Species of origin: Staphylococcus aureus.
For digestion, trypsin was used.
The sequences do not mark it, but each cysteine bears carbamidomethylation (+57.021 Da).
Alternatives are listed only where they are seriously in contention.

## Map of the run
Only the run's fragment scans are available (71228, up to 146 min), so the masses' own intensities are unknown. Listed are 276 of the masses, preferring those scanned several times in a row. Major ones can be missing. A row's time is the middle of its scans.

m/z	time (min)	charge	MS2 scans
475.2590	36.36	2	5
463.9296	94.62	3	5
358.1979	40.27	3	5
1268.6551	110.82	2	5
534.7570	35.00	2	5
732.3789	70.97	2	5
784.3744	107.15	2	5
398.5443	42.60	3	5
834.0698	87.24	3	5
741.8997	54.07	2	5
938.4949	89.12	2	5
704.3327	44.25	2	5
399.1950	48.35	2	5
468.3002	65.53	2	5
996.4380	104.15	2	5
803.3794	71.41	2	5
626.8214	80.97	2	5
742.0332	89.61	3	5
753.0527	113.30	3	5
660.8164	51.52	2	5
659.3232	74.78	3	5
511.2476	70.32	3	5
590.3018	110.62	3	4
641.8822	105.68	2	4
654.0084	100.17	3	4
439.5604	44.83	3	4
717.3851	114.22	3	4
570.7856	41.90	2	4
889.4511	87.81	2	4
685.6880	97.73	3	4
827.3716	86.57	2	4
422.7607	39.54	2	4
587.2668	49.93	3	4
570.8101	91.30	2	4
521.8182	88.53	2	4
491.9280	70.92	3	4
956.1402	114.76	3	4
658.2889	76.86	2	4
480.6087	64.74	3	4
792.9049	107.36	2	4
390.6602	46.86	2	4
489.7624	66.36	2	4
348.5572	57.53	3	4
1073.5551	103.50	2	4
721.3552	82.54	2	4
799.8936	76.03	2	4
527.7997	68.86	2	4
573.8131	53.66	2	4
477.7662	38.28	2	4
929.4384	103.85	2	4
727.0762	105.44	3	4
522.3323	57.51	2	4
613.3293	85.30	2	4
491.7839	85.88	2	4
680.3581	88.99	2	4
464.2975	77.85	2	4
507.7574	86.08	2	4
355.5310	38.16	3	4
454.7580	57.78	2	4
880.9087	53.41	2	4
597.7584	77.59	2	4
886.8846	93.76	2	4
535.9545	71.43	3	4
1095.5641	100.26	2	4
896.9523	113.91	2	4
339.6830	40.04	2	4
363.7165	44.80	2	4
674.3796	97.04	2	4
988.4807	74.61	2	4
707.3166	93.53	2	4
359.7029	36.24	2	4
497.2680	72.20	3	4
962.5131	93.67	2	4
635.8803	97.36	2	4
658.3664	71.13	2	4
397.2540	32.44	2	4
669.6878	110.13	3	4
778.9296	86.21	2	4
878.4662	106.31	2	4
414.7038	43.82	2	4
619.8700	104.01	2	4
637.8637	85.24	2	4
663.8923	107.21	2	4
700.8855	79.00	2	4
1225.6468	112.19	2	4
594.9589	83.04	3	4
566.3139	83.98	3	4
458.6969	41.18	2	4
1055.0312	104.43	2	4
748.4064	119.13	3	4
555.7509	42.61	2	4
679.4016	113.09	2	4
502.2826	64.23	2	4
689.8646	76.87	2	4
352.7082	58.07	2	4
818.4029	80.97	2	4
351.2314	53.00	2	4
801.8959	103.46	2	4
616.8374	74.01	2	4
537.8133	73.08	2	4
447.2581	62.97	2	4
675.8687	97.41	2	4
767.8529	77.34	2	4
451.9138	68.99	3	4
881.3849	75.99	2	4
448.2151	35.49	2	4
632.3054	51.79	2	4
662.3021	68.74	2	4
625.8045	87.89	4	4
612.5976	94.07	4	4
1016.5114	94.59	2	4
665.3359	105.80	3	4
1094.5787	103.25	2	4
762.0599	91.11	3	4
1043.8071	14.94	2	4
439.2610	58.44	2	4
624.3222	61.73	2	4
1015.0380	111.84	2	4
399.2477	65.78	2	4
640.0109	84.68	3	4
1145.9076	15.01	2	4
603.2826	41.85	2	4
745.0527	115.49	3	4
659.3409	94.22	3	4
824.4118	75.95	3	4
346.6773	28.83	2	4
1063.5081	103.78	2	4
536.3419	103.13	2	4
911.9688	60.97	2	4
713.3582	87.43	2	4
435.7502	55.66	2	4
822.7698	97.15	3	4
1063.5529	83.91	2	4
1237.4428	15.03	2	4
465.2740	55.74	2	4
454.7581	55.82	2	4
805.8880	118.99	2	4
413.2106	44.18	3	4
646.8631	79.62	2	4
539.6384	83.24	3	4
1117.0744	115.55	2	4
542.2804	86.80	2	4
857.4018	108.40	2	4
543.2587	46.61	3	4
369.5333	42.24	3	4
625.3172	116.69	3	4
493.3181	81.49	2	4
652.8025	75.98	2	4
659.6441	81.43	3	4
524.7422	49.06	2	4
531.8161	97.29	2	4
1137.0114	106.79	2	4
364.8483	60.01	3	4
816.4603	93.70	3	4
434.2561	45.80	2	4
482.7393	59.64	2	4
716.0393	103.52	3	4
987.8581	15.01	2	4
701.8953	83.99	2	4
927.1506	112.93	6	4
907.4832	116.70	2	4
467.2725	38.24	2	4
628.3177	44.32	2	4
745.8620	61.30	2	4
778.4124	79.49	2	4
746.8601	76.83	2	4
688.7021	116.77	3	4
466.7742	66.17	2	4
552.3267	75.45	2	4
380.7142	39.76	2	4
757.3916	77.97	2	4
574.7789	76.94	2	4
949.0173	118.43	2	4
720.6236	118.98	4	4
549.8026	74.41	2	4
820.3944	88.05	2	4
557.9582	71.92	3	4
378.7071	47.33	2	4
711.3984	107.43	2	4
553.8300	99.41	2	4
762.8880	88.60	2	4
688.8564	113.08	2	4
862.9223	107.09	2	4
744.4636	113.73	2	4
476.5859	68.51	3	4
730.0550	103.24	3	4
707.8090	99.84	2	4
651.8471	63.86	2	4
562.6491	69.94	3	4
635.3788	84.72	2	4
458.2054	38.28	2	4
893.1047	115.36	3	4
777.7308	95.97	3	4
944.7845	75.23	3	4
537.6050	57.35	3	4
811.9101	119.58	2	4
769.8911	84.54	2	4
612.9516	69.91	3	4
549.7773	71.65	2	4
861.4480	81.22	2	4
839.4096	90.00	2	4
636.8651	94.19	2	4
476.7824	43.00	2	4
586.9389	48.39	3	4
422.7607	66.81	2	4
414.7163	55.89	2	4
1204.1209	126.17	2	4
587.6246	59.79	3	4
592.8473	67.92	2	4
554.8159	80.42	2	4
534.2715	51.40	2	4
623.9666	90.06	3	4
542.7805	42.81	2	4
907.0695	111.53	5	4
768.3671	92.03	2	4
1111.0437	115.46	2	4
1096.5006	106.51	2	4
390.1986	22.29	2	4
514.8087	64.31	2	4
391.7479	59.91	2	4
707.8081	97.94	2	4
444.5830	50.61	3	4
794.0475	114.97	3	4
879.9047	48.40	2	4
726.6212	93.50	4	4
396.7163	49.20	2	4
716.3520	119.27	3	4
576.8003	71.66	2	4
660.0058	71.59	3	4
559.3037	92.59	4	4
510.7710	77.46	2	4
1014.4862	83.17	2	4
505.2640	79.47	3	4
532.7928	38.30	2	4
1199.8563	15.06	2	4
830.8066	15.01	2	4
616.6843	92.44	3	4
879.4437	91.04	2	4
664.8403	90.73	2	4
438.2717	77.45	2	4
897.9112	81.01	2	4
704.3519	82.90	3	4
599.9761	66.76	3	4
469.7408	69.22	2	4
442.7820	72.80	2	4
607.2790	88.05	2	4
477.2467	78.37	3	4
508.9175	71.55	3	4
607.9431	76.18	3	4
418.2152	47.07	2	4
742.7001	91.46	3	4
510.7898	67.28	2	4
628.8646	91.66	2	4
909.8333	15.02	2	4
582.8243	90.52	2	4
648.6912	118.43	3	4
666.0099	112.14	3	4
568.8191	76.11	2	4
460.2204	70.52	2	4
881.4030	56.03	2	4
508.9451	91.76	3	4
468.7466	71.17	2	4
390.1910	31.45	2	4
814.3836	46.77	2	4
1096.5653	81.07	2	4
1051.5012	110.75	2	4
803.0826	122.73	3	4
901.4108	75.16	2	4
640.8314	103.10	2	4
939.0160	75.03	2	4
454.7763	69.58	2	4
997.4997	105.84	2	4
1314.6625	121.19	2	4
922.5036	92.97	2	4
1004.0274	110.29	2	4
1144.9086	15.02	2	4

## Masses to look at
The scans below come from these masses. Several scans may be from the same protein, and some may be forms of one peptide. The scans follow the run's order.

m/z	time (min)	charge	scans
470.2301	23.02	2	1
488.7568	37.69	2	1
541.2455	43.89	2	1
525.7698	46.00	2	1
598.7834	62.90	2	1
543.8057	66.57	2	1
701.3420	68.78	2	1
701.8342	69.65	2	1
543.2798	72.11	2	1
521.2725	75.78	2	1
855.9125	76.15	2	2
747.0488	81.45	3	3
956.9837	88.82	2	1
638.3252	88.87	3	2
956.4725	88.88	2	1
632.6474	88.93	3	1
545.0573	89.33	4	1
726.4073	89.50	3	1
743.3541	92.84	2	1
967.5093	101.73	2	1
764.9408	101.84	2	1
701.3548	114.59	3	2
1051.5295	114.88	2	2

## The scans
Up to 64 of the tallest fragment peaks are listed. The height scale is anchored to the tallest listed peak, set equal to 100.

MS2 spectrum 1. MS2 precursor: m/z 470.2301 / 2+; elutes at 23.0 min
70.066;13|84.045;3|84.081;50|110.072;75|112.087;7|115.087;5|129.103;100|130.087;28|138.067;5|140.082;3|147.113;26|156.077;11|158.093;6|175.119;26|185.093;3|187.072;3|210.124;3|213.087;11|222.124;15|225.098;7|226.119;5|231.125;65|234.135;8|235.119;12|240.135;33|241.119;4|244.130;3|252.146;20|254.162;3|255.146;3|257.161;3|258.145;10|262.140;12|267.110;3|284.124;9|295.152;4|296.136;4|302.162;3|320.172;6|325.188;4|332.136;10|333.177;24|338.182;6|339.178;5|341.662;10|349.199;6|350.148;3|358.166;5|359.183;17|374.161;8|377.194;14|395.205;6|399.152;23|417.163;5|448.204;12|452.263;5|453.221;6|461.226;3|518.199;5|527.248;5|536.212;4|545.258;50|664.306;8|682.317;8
Call: EKHPDADK
How sure: confident
Source protein: Phenylalanine--tRNA ligase beta subunit (pheT, P67040)
Labelled peaks:
* 70.07 = imm. P
* 84.05 = imm. E-H2O
* 84.08 = imm. K-NH3
* 110.07 = imm. H
* 129.10 = y1-H2O
* 130.09 = y1-NH3
* 147.11 = y1
* 240.14 = b2-H2O
* 241.12 = b2-NH3
* 244.13 = y2-H2O
* 258.15 = b2
* 262.14 = y2
* 284.12 = internal-PDA
* 333.18 = y3
* 341.66 = y6^2
* 350.15 = internal-HPD
* 377.19 = b3-H2O
* 395.21 = b3
* 399.15 = internal-PDAD
* 448.20 = y4
* 461.23 = precursor-H2O^2
* 527.25 = y5-H2O
* 545.26 = y5
* 664.31 = y6-H2O
* 682.32 = y6

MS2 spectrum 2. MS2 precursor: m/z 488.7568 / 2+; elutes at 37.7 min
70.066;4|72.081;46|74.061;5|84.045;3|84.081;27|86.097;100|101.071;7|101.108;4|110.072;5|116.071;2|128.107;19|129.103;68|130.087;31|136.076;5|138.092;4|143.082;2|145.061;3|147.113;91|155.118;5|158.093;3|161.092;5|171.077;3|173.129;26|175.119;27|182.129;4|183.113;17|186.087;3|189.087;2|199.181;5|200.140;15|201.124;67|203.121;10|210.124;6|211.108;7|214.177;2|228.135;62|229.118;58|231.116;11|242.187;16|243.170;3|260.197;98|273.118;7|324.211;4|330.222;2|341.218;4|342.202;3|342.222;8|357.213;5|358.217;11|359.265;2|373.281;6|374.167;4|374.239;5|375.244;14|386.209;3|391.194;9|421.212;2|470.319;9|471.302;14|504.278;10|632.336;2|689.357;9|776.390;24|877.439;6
Call: VTSGQLTDR
How sure: confident
Source protein: Phenylalanine--tRNA ligase beta subunit (pheT, P67040)
Labelled peaks:
* 72.08 = imm. V
* 74.06 = imm. T
* 84.05 = imm. Q-NH3
* 86.10 = imm. L/I
* 101.07 = imm. Q
* 158.09 = y1-NH3
* 173.13 = a2
* 175.12 = y1
* 183.11 = b2-H2O
* 201.12 = b2
* 273.12 = y2-NH3
* 374.17 = y3-NH3
* 391.19 = y3
* 504.28 = y4
* 632.34 = y5
* 689.36 = y6
* 776.39 = y7
* 877.44 = y8

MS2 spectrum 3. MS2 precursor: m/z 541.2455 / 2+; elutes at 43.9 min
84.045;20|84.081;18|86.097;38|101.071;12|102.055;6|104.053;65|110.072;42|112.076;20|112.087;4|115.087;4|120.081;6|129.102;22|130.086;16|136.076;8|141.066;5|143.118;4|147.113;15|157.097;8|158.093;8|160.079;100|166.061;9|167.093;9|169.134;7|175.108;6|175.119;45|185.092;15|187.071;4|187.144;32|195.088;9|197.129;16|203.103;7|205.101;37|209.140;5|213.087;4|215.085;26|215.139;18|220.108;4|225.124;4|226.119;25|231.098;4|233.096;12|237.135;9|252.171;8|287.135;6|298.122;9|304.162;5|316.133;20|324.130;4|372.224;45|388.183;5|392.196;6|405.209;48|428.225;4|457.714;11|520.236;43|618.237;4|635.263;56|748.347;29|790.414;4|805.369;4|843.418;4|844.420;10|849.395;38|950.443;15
Call: MTTLDDTER
How sure: confident
Source protein: Phenylalanine--tRNA ligase beta subunit (pheT, P67040)
Labelled peaks:
* 84.05 = imm. E-H2O
* 86.10 = imm. L/I
* 102.06 = imm. E
* 104.05 = imm. M
* 112.09 = imm. R-NH3
* 158.09 = y1-NH3
* 175.11 = internal-TT-CO
* 175.12 = y1
* 185.09 = internal-TT-H2O
* 187.14 = internal-TL-CO
* 197.13 = internal-TL-H2O
* 203.10 = internal-TT
* 205.10 = a2
* 213.09 = internal-TE-H2O
* 215.09 = b2-H2O
* 215.14 = internal-TL
* 231.10 = internal-TE
* 233.10 = b2
* 287.14 = y2-NH3
* 304.16 = y2
* 316.13 = b3-H2O
* 388.18 = y3-NH3
* 405.21 = y3
* 520.24 = y4
* 618.24 = y5-NH3
* 635.26 = y5
* 748.35 = y6
* 849.40 = y7
* 950.44 = y8

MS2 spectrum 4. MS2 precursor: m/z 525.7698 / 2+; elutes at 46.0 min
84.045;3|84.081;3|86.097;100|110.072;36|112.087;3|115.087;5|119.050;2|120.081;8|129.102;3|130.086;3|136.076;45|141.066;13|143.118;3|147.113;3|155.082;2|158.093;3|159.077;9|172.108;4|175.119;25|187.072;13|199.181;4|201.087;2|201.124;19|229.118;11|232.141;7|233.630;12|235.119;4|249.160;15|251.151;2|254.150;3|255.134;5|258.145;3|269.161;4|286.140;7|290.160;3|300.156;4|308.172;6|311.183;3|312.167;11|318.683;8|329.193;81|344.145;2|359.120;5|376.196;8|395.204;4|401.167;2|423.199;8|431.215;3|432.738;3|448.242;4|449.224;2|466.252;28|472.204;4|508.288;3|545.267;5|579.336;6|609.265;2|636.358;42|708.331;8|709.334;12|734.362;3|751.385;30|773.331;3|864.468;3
Call: ADIDGLHPGR
How sure: confident
Source protein: Phenylalanine--tRNA ligase beta subunit (pheT, P67040)
Labelled peaks:
* 86.10 = imm. L/I
* 110.07 = imm. H
* 112.09 = imm. R-NH3
* 155.08 = internal-PG
* 158.09 = y1-NH3
* 159.08 = a2
* 175.12 = y1
* 187.07 = b2
* 201.12 = internal-DI-CO
* 229.12 = internal-DI
* 232.14 = y2
* 235.12 = internal-HP
* 251.15 = internal-LH
* 286.14 = internal-IDG
* 300.16 = b3
* 308.17 = internal-GLH
* 311.18 = y3-H2O
* 312.17 = y3-NH3
* 318.68 = y6^2
* 329.19 = y3
* 344.15 = internal-DID
* 376.20 = y7^2
* 401.17 = internal-DIDG
* 423.20 = internal-DGLH
* 432.74 = y8^2
* 448.24 = y4-H2O
* 449.22 = y4-NH3
* 466.25 = y4
* 472.20 = b5
* 579.34 = y5
* 636.36 = y6
* 734.36 = y7-NH3
* 751.39 = y7
* 864.47 = y8

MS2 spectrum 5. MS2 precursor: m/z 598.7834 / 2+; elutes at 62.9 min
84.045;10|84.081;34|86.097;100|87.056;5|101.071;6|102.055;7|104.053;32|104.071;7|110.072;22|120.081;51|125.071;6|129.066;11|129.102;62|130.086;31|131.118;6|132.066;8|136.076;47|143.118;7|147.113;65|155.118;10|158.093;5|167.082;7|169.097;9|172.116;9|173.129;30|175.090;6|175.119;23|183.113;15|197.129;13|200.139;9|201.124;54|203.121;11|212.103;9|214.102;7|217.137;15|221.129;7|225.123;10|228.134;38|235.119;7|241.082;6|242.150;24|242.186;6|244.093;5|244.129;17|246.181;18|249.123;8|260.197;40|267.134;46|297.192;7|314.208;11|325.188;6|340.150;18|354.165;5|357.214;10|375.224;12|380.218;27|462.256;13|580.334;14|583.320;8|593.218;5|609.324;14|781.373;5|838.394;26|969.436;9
Call: AGVMGGDFSEVK
How sure: confident
Source protein: Phenylalanine--tRNA ligase beta subunit (pheT, P67040)
Labelled peaks:
* 84.05 = imm. E-H2O
* 84.08 = imm. K-NH3
* 101.07 = a2
* 102.06 = imm. E
* 104.05 = imm. M
* 120.08 = imm. F
* 129.07 = b2
* 129.10 = y1-H2O
* 130.09 = y1-NH3
* 147.11 = y1
* 200.14 = a3
* 228.13 = b3
* 246.18 = y2
* 354.17 = y6-NH3^2
* 357.21 = y3-H2O
* 375.22 = y3
* 462.26 = y4
* 609.32 = y5
* 781.37 = y7
* 838.39 = y8
* 969.44 = y9

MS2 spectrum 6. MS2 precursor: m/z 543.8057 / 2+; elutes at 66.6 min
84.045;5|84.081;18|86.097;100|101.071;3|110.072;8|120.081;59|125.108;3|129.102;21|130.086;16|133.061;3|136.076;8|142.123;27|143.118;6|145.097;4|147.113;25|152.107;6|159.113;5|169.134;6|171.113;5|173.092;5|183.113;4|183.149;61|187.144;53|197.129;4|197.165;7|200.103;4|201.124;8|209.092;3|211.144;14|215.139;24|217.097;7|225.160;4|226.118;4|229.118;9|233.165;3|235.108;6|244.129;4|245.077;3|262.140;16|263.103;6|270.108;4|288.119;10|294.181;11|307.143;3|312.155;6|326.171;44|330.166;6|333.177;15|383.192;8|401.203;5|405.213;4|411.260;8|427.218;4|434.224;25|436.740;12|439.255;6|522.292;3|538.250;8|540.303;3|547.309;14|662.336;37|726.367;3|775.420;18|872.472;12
Call: ITPIDITADK
How sure: confident
Source protein: Phenylalanine--tRNA ligase beta subunit (pheT, P67040)
Labelled peaks:
* 84.08 = imm. K-NH3
* 86.10 = imm. L/I
* 129.10 = y1-H2O
* 130.09 = y1-NH3
* 145.10 = internal-TA-CO
* 147.11 = y1
* 173.09 = internal-TA
* 183.15 = internal-PI-CO
* 187.14 = a2
* 197.13 = b2-H2O
* 201.12 = internal-ID-CO
* 211.14 = internal-PI
* 215.14 = b2
* 229.12 = internal-ID
* 244.13 = y2-H2O
* 262.14 = y2
* 270.11 = internal-TAD-H2O
* 288.12 = internal-TAD
* 294.18 = b3-H2O
* 312.16 = internal-DIT-H2O
* 326.17 = internal-PID
* 330.17 = internal-DIT
* 333.18 = y3
* 401.20 = internal-DITA
* 427.22 = internal-TPID
* 434.22 = y4
* 436.74 = y8^2
* 439.26 = internal-PIDI
* 522.29 = b5-H2O
* 540.30 = b5
* 547.31 = y5
* 662.34 = y6
* 775.42 = y7
* 872.47 = y8

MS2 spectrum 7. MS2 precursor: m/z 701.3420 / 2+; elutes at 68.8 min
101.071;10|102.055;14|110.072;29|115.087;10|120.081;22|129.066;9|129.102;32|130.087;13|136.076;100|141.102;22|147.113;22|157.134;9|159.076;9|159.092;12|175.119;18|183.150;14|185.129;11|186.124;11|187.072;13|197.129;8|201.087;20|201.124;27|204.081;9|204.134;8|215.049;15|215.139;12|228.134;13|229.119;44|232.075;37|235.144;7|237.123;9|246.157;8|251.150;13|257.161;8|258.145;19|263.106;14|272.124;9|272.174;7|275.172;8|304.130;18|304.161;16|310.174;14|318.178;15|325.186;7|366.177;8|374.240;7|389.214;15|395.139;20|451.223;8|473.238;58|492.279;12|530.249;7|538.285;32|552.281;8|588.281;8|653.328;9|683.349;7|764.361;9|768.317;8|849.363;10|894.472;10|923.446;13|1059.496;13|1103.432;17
Call: ACYLLQTYANGK
How sure: confident
Source protein: Phenylalanine--tRNA ligase beta subunit (pheT, P67040)
Labelled peaks:
* 101.07 = imm. Q
* 129.10 = y1-H2O
* 130.09 = y1-NH3
* 136.08 = imm. Y
* 147.11 = y1
* 186.12 = y2-H2O
* 204.08 = a2
* 204.13 = y2
* 232.08 = b2
* 318.18 = y3
* 389.21 = y4
* 395.14 = b3
* 552.28 = y5
* 653.33 = y6
* 764.36 = y7-NH3
* 894.47 = y8

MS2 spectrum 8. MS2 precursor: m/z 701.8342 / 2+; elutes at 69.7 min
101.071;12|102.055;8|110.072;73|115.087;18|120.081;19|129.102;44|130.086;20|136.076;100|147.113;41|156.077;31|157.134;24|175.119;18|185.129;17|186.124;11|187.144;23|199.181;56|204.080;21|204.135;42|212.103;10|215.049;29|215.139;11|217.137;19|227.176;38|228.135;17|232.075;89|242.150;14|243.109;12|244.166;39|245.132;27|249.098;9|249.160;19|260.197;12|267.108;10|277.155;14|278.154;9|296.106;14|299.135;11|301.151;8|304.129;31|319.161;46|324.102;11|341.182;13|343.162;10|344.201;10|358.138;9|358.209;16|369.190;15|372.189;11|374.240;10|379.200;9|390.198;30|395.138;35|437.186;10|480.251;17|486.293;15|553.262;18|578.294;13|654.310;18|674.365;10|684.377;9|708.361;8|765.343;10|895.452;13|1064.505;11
Relative to scan 7, the neutral mass is about 0.98 Da heavier. Shared peaks include scan 7's b2, b3, y1 and y2. Shifted by that mass: scan 7's y3 to 319.16, y4 to 390.20, y5 to 553.26, y6 to 654.31, y8 to 895.45.
Call: ACYLLQTYAN[Deamidated]GK
How sure: confident
Source protein: Phenylalanine--tRNA ligase beta subunit (pheT, P67040)
Labelled peaks:
* 101.07 = imm. Q
* 129.10 = y1-H2O
* 130.09 = y1-NH3
* 136.08 = imm. Y
* 147.11 = y1
* 186.12 = y2-H2O
* 204.08 = a2
* 204.14 = y2
* 232.08 = b2
* 301.15 = y3-H2O
* 319.16 = y3
* 372.19 = y4-H2O
* 390.20 = y4
* 395.14 = b3
* 437.19 = internal-CYL
* 553.26 = y5
* 654.31 = y6
* 765.34 = y7-NH3
* 895.45 = y8

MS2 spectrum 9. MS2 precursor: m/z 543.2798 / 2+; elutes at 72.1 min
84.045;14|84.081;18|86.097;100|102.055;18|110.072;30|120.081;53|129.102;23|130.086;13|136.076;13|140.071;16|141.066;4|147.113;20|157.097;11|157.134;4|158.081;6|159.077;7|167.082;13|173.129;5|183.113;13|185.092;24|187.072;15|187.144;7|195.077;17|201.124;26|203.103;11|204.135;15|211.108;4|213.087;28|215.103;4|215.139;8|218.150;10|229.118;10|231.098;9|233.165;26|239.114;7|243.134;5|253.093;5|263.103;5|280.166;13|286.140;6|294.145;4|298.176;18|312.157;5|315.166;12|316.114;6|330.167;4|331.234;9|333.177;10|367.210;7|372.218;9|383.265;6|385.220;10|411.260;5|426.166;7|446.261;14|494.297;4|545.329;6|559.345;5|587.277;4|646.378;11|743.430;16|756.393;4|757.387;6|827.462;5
Call: ETVDFYLAK
How sure: confident
Source protein: Phenylalanine--tRNA ligase beta subunit (pheT, P67040)
Labelled peaks:
* 84.05 = imm. E-H2O
* 84.08 = imm. K-NH3
* 86.10 = imm. L/I
* 102.06 = a1
* 120.08 = imm. F
* 129.10 = y1-H2O
* 130.09 = y1-NH3
* 136.08 = imm. Y
* 147.11 = y1
* 201.12 = y2-NH3
* 203.10 = a2
* 213.09 = b2-H2O
* 218.15 = y2
* 231.10 = b2
* 312.16 = b3-H2O
* 330.17 = b3
* 331.23 = y3
* 426.17 = internal-DFY
* 494.30 = y4
* 756.39 = y6

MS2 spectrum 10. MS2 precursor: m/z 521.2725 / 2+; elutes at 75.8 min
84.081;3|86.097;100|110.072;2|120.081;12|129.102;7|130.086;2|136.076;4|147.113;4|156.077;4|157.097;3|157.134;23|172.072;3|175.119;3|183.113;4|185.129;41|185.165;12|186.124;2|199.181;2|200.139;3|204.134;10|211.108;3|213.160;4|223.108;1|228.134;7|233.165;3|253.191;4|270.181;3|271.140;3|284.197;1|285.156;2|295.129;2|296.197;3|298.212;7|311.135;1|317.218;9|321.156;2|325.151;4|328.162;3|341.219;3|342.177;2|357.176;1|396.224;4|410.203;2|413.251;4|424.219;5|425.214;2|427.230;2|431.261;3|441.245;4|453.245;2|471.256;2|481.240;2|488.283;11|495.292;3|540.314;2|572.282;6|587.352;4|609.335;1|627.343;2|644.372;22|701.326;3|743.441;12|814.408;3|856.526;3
Call: LNLEFSYR
How sure: confident
Source protein: Phenylalanine--tRNA ligase beta subunit (pheT, P67040)
Labelled peaks:
* 86.10 = imm. L/I
* 120.08 = imm. F
* 136.08 = imm. Y
* 175.12 = y1
* 200.14 = a2
* 211.11 = b2-NH3
* 228.13 = b2
* 321.16 = y2-NH3
* 341.22 = b3
* 357.18 = internal-NLE
* 425.21 = y3
* 572.28 = y4
* 701.33 = y5
* 814.41 = y6

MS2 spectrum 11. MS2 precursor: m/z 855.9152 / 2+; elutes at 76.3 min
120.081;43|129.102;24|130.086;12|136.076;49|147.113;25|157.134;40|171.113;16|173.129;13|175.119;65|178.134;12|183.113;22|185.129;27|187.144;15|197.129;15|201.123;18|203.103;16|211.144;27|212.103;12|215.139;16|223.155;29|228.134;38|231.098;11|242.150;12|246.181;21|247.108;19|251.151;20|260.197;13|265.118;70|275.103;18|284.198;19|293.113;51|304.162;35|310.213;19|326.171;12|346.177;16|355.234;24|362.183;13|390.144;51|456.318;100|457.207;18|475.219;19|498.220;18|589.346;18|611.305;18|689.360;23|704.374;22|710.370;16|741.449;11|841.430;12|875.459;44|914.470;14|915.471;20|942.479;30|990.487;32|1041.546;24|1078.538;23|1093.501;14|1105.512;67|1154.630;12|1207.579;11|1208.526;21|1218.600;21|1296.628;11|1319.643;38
Call: EYVTIDDSVSNLAER
How sure: confident
Source protein: a variant or close relative of Phenylalanine--tRNA ligase beta subunit (pheT, P67040)
Labelled peaks:
* 136.08 = imm. Y
* 175.12 = y1
* 265.12 = a2
* 275.10 = b2-H2O
* 293.11 = b2
* 304.16 = y2
* 475.22 = b4-H2O
* 689.36 = y6
* 875.46 = y8
* 990.49 = y9
* 1105.51 = y10
* 1218.60 = y11
* 1319.64 = y12

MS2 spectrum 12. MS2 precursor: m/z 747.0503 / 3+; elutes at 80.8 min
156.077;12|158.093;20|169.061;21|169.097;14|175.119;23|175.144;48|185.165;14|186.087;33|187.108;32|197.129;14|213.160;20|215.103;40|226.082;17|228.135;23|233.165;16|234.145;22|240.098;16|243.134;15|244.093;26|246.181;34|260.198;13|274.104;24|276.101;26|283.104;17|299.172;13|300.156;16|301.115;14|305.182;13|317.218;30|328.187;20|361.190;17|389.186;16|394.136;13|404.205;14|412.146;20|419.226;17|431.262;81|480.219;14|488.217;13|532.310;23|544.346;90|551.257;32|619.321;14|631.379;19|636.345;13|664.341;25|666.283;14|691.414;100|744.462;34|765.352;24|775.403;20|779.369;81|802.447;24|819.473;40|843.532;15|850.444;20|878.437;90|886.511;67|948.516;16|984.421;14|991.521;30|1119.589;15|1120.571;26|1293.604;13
Call: GQPLHMFDQDAIGSQQIVVR
How sure: tentative
Source protein: Phenylalanine--tRNA ligase beta subunit (pheT, P67040), if the peptide is right
Labelled peaks:
* 158.09 = a2
* 169.06 = b2-NH3
* 175.12 = y1
* 186.09 = b2
* 886.51 = y8

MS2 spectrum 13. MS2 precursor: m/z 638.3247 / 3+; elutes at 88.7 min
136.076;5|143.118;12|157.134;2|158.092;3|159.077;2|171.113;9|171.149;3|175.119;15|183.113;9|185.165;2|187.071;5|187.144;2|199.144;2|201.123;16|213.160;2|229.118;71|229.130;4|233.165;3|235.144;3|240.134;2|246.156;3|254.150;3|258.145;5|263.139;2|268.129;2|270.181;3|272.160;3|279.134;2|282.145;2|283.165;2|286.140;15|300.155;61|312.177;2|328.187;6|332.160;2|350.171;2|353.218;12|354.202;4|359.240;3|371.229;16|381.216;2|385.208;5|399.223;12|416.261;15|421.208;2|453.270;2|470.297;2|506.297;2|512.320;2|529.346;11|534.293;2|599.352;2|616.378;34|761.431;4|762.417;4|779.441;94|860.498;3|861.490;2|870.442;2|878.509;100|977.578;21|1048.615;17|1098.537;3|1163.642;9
Call: QTIDLLMPMSEAHASLR
How sure: tentative
Source protein: Phenylalanine--tRNA ligase beta subunit (pheT, P67040), if the peptide is right
Labelled peaks:
* 158.09 = y1-NH3
* 175.12 = y1
* 283.17 = y5-H2O^2
* 870.44 = y8
* 1098.54 = y10
Looks chimeric with: LDAVVYSLGLAR [z=2] - b2 229.12, y2 246.16, b3 300.16, y3 359.24, b4 399.22, y4 416.26, y5 529.35, y6 616.38, y7 779.44, y8 878.51, y9 977.58, y10 1048.62, y11 1163.64

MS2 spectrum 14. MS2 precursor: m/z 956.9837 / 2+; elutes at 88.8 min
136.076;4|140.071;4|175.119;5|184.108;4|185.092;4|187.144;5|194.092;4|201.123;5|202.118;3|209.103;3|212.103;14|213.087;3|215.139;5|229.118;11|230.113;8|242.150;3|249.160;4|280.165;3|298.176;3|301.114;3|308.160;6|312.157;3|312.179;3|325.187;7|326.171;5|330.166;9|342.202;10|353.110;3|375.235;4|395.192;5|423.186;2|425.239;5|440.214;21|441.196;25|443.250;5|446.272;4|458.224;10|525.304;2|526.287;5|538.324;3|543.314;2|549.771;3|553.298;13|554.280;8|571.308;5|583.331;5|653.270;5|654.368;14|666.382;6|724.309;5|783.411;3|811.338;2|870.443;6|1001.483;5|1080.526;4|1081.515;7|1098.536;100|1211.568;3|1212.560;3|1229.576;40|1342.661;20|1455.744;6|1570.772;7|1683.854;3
Call: QTIDLLMPMSEAHASLR
How sure: confident
Source protein: Phenylalanine--tRNA ligase beta subunit (pheT, P67040)
Labelled peaks:
* 175.12 = y1
* 187.14 = internal-TI-CO
* 201.12 = internal-SL
* 202.12 = a2
* 209.10 = internal-AH
* 212.10 = b2-H2O
* 213.09 = b2-NH3
* 215.14 = internal-TI
* 229.12 = internal-ID
* 230.11 = b2
* 312.16 = internal-TID-H2O
* 325.19 = b3-H2O
* 326.17 = b3-NH3
* 330.17 = internal-TID
* 342.20 = internal-IDL
* 375.24 = y3
* 440.21 = b4-H2O
* 441.20 = b4-NH3
* 443.25 = internal-TIDL
* 446.27 = y4
* 458.22 = b4
* 543.31 = a5
* 549.77 = y10^2
* 553.30 = b5-H2O
* 554.28 = b5-NH3
* 571.31 = b5
* 583.33 = y5
* 653.27 = internal-PMSEAH
* 654.37 = y6
* 666.38 = b6-H2O
* 783.41 = y7
* 870.44 = y8
* 1001.48 = y9
* 1080.53 = y10-H2O
* 1081.52 = y10-NH3
* 1098.54 = y10
* 1211.57 = y11-H2O
* 1212.56 = y11-NH3
* 1229.58 = y11
* 1342.66 = y12
* 1455.74 = y13
* 1570.77 = y14
* 1683.85 = y15

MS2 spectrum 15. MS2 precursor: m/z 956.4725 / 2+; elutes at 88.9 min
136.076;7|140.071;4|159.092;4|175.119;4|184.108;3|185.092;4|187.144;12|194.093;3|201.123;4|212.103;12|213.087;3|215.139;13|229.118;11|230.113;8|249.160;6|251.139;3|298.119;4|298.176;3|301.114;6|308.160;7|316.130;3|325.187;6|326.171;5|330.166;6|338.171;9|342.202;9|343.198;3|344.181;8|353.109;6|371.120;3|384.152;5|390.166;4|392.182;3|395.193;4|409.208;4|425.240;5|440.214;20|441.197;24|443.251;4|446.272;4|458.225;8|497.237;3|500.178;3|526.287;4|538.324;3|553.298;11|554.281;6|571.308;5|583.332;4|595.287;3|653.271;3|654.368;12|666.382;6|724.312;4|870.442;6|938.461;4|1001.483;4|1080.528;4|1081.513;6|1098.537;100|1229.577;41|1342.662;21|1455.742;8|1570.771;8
Against scan 14, this peptide measures about 1.02 Da lighter. Recurring here: that scan's y1, y4, y5, y6, y8, y9 and y10.
Call: [Gln->pyro-Glu]-QTIDLLM[Oxidation]PMSEAHASLR
How sure: confident
Source protein: Phenylalanine--tRNA ligase beta subunit (pheT, P67040)
Labelled peaks:
* 175.12 = y1
* 185.09 = a2
* 213.09 = b2
* 298.18 = a3
* 308.16 = b3-H2O
* 316.13 = internal-PMS
* 326.17 = b3
* 330.17 = internal-TID
* 342.20 = internal-IDL
* 441.20 = b4
* 443.25 = internal-TIDL
* 446.27 = y4
* 526.29 = a5
* 554.28 = b5
* 583.33 = y5
* 653.27 = internal-PMSEAH
* 654.37 = y6
* 870.44 = y8
* 1001.48 = y9
* 1080.53 = y10-H2O
* 1081.51 = y10-NH3
* 1098.54 = y10

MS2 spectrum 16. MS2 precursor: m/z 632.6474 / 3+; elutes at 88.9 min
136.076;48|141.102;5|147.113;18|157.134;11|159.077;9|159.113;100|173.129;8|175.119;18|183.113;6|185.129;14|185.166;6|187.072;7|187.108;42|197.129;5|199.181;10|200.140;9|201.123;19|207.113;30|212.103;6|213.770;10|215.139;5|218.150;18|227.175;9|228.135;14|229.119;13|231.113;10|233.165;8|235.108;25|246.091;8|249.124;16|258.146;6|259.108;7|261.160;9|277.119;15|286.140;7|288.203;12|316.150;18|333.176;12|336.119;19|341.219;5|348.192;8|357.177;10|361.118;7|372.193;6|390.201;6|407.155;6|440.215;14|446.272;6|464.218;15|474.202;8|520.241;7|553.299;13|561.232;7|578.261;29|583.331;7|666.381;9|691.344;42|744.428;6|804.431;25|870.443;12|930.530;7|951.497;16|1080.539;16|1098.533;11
Compared with scan 15, this peptide measures about 16.01 Da lighter. Recurring here: scan 15's y1, y4, y5, y8 and y10.
Call: [Gln->pyro-Glu]-QTIDLLMPMSEAHASLR
How sure: fairly confident
Source protein: Phenylalanine--tRNA ligase beta subunit (pheT, P67040)
Labelled peaks:
* 175.12 = y1
* 288.20 = y2
* 446.27 = y4
* 583.33 = y5
* 870.44 = y8
* 1098.53 = y10

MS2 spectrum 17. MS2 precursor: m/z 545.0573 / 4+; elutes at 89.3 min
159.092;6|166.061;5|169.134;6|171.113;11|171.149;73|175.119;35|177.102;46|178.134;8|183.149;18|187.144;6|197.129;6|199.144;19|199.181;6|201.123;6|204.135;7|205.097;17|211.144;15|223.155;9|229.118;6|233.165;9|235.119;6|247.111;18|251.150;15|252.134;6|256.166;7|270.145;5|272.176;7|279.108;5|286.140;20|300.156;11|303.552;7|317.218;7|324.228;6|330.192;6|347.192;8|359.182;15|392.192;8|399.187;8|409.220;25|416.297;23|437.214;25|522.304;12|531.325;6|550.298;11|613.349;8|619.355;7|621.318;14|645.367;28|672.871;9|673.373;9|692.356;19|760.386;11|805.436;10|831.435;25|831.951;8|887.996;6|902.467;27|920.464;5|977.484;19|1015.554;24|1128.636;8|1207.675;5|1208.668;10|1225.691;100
Call: VVGFIGELHPILAADNDLKR
How sure: confident
Source protein: a variant or close relative of Phenylalanine--tRNA ligase beta subunit (pheT, P67040)
Labelled peaks:
* 171.11 = internal-IG
* 171.15 = a2
* 175.12 = y1
* 177.10 = internal-GF-CO
* 183.15 = internal-PI-CO
* 199.14 = b2
* 201.12 = internal-DL-CO
* 205.10 = internal-GF
* 211.14 = internal-PI
* 223.16 = internal-LH-CO
* 229.12 = internal-DL
* 235.12 = internal-HP
* 251.15 = internal-LH
* 256.17 = b3
* 300.16 = internal-IGE
* 324.23 = internal-PIL
* 416.30 = y3
* 437.21 = internal-GELH
* 531.33 = y4
* 613.35 = y11^2
* 645.37 = y5
* 672.87 = y12-H2O^2
* 673.37 = y12-H2O^2 isotope
* 831.44 = y7
* 888.00 = y16^2
* 902.47 = y8
* 1015.55 = y9
* 1128.64 = y10
* 1207.68 = y11-H2O
* 1208.67 = y11-NH3
* 1225.69 = y11

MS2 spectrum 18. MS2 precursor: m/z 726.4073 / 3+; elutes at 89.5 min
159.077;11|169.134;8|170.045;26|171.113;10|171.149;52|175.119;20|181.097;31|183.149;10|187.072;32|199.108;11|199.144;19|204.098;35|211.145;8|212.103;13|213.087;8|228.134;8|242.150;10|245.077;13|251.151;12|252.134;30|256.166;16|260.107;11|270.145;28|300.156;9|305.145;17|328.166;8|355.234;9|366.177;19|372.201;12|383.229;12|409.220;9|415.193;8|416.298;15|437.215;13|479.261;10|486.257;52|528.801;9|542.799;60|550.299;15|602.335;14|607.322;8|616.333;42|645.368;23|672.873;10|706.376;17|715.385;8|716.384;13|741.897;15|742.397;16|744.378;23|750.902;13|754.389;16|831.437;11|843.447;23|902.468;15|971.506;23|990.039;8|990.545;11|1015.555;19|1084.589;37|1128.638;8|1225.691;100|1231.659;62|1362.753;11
The same neutral mass as scan 17, in a different charge state and at about the same time. The peaks in common include scan 17's y1, y3, y5, y7, y8, y9, y10 and y11.
Call: VVGFIGELHPILAADNDLKR
How sure: confident
Source protein: a variant or close relative of Phenylalanine--tRNA ligase beta subunit (pheT, P67040)
Labelled peaks:
* 171.15 = a2
* 175.12 = y1
* 199.14 = b2
* 256.17 = b3
* 300.16 = internal-IGE
* 416.30 = y3
* 437.22 = internal-GELH
* 645.37 = y5
* 672.87 = y12-H2O^2
* 831.44 = y7
* 902.47 = y8
* 990.04 = y18^2
* 990.55 = y18^2 isotope
* 1015.56 = y9
* 1128.64 = y10
* 1225.69 = y11
* 1362.75 = y12

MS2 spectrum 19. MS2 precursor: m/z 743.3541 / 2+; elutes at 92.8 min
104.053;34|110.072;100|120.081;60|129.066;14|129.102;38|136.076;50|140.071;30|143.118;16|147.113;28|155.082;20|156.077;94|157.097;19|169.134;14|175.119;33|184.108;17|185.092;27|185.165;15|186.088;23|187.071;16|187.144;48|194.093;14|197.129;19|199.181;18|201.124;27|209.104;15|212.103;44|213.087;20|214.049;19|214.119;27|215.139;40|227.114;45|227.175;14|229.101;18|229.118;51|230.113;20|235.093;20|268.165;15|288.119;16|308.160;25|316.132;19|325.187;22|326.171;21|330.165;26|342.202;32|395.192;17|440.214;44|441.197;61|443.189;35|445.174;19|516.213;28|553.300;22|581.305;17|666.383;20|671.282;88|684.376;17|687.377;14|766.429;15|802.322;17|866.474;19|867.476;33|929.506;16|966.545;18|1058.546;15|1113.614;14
Relative to scan 14, this peptide measures about 427.26 Da lighter. Shared peaks include that scan's b2. Moved by the same mass: that scan's y5 to 156.08 (y1 here), y6 to 227.11 (y2 here), y8 to 443.19 (y4 here), y10 to 671.28 (y6 here), y11 to 802.32 (y7 here).
Call: QTIDLLMPMSEAH
How sure: confident
Source protein: Phenylalanine--tRNA ligase beta subunit (pheT, P67040)
Labelled peaks:
* 104.05 = imm. M
* 110.07 = imm. H
* 156.08 = y1
* 209.10 = y2-H2O
* 212.10 = b2-H2O
* 213.09 = b2-NH3
* 227.11 = y2
* 230.11 = b2
* 288.12 = internal-SEA
* 316.13 = internal-PMS
* 325.19 = b3-H2O
* 326.17 = b3-NH3
* 330.17 = internal-TID
* 342.20 = internal-IDL
* 440.21 = b4-H2O
* 441.20 = b4-NH3
* 443.19 = y4
* 445.17 = internal-PMSE
* 516.21 = internal-PMSEA
* 553.30 = b5-H2O
* 666.38 = b6-H2O
* 671.28 = y6
* 802.32 = y7

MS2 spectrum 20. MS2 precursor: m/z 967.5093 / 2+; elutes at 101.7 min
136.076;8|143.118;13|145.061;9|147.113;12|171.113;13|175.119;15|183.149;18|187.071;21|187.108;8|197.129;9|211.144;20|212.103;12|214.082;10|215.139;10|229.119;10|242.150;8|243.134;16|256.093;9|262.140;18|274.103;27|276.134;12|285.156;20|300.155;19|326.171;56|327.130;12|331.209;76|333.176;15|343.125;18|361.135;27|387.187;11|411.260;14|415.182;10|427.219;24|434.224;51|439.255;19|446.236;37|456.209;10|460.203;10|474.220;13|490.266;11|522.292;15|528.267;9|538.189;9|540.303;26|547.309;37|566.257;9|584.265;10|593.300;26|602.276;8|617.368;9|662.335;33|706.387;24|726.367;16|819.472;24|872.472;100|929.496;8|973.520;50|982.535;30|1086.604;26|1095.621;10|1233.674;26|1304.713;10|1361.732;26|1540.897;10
Relative to scan 6, the neutral mass is about 847.41 Da heavier. The peaks in common include that scan's y1, y2, y3, y4, y5, y6 and y8.
Call: VSSGELGAFITPIDITADK
How sure: confident
Source protein: Phenylalanine--tRNA ligase beta subunit (pheT, P67040)
Labelled peaks:
* 147.11 = y1
* 187.11 = b2
* 242.15 = internal-LGA
* 256.09 = internal-SGE-H2O
* 262.14 = y2
* 274.10 = internal-SGE
* 276.13 = internal-GAF
* 300.16 = internal-GEL
* 326.17 = internal-PID
* 333.18 = y3
* 361.14 = internal-SSGE
* 387.19 = internal-SGEL
* 427.22 = internal-TPID
* 434.22 = y4
* 439.26 = internal-PIDI
* 460.20 = b5
* 540.30 = internal-PIDIT
* 547.31 = y5
* 662.34 = y6
* 872.47 = y8
* 973.52 = y9
* 1086.60 = y10
* 1233.67 = y11
* 1304.71 = y12
* 1361.73 = y13

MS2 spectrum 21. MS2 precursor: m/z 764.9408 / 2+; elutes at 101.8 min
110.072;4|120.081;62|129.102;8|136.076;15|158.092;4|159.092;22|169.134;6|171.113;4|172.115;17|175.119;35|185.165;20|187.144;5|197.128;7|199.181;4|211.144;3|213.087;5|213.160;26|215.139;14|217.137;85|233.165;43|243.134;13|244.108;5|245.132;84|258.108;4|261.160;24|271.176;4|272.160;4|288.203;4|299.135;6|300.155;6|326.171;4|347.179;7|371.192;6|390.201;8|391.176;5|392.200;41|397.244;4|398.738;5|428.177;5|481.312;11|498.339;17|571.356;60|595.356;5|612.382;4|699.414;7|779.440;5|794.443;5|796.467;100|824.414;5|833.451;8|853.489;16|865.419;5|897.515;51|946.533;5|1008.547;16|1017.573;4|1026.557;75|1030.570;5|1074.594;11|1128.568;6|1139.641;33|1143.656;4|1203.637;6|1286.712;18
Call: IVIEGAIFDPVSIR
How sure: confident
Source protein: Phenylalanine--tRNA ligase beta subunit (pheT, P67040)
Labelled peaks:
* 120.08 = imm. F
* 158.09 = y1-NH3
* 175.12 = y1
* 185.17 = a2
* 213.16 = b2
* 258.11 = internal-EGA
* 271.18 = y2-NH3
* 288.20 = y2
* 300.16 = internal-IEG
* 371.19 = internal-IEGA
* 397.24 = internal-PVSI
* 571.36 = y5
* 833.45 = y7
* 946.53 = y8
* 1017.57 = y9
* 1074.59 = y10
* 1203.64 = y11

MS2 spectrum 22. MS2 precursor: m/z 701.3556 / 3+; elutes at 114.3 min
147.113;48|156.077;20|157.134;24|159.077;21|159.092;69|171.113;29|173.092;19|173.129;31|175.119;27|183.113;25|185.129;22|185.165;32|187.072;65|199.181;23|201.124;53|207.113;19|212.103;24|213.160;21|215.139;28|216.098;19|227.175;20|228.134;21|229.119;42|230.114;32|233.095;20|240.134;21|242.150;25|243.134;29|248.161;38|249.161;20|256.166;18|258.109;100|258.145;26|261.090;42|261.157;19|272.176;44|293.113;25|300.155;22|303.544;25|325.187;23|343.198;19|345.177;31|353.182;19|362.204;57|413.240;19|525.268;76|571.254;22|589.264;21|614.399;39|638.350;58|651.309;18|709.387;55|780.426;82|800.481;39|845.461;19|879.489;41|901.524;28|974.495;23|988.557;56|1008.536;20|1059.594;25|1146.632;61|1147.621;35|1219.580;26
Call: ADALSMIGTAYEVAALYNTK
How sure: confident
Source protein: Phenylalanine--tRNA ligase beta subunit (pheT, P67040)
Labelled peaks:
* 147.11 = y1
* 159.08 = a2
* 173.09 = y3-NH3^2
* 187.07 = b2
* 230.11 = a3
* 242.15 = internal-VAA
* 248.16 = y2
* 256.17 = internal-AAL
* 258.11 = b3
* 300.16 = internal-DAL
* 343.20 = internal-IGTA
* 345.18 = y3-NH3
* 353.18 = b4-H2O
* 362.20 = y3
* 525.27 = y4
* 571.25 = b6-H2O
* 589.26 = b6
* 638.35 = y5
* 709.39 = y6
* 780.43 = y7
* 879.49 = y8
* 1008.54 = y9

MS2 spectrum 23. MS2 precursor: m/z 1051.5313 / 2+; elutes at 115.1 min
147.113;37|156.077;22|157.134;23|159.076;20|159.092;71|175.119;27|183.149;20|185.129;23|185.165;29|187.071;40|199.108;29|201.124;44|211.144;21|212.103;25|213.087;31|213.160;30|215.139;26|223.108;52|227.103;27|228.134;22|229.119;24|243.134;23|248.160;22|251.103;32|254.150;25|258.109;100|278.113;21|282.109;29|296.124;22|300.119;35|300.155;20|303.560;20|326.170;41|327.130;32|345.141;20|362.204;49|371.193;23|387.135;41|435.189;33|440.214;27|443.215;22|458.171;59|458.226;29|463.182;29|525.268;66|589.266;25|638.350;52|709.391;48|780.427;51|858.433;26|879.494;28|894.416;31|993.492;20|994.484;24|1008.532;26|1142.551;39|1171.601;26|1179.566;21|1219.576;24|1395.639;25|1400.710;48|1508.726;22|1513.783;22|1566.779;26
Same neutral mass as scan 22, at another charge. Shared peaks include that scan's y2, y3, y4, y5, y6, y7, y8 and y9.
Call: ADALSMIGTAYEVAALYNTK
How sure: confident
Source protein: Phenylalanine--tRNA ligase beta subunit (pheT, P67040)
Labelled peaks:
* 147.11 = y1
* 159.08 = a2
* 187.07 = b2
* 248.16 = y2
* 258.11 = b3
* 300.16 = internal-DAL
* 362.20 = y3
* 371.19 = b4
* 440.21 = b5-H2O
* 458.23 = b5
* 525.27 = y4
* 589.27 = b6
* 638.35 = y5
* 709.39 = y6
* 780.43 = y7
* 879.49 = y8
* 1008.53 = y9
* 1171.60 = y10
* 1400.71 = y13
* 1513.78 = y14

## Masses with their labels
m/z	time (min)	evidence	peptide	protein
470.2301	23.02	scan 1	EKHPDADK	pheT
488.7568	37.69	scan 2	VTSGQLTDR	pheT
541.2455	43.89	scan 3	MTTLDDTER	pheT
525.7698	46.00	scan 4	ADIDGLHPGR	pheT
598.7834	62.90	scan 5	AGVMGGDFSEVK	pheT
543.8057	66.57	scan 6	ITPIDITADK	pheT
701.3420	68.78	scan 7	ACYLLQTYANGK	pheT
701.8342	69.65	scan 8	ACYLLQTYAN[Deamidated]GK	pheT
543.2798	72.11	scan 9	ETVDFYLAK	pheT
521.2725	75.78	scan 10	LNLEFSYR	pheT
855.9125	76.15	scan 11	EYVTIDDSVSNLAER	a variant or close relative of pheT
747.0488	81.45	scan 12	GQPLHMFDQDAIGSQQIVVR (only a guess)	pheT, if the peptide is right
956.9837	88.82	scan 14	QTIDLLMPMSEAHASLR	pheT
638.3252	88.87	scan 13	QTIDLLMPMSEAHASLR (uncertain)	pheT, if the peptide is right
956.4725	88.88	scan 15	[Gln->pyro-Glu]-QTIDLLM[Oxidation]PMSEAHASLR	pheT
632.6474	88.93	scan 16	[Gln->pyro-Glu]-QTIDLLMPMSEAHASLR	pheT
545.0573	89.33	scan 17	VVGFIGELHPILAADNDLKR	a variant or close relative of pheT
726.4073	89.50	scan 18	VVGFIGELHPILAADNDLKR	a variant or close relative of pheT
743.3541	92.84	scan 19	QTIDLLMPMSEAH	pheT
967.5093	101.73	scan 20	VSSGELGAFITPIDITADK	pheT
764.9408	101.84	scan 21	IVIEGAIFDPVSIR	pheT
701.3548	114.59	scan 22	ADALSMIGTAYEVAALYNTK	pheT
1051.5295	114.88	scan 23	ADALSMIGTAYEVAALYNTK	pheT

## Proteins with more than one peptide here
- Scans 1, 2, 3, 4, 5, 6, 7, 8, 9, 10, 11, 14, 15, 16, 17, 18, 19, 20, 21, 22 and 23: 16 peptides of Phenylalanine--tRNA ligase beta subunit (pheT, P67040) or of its close relatives. Scans 12 and 13 may belong here too.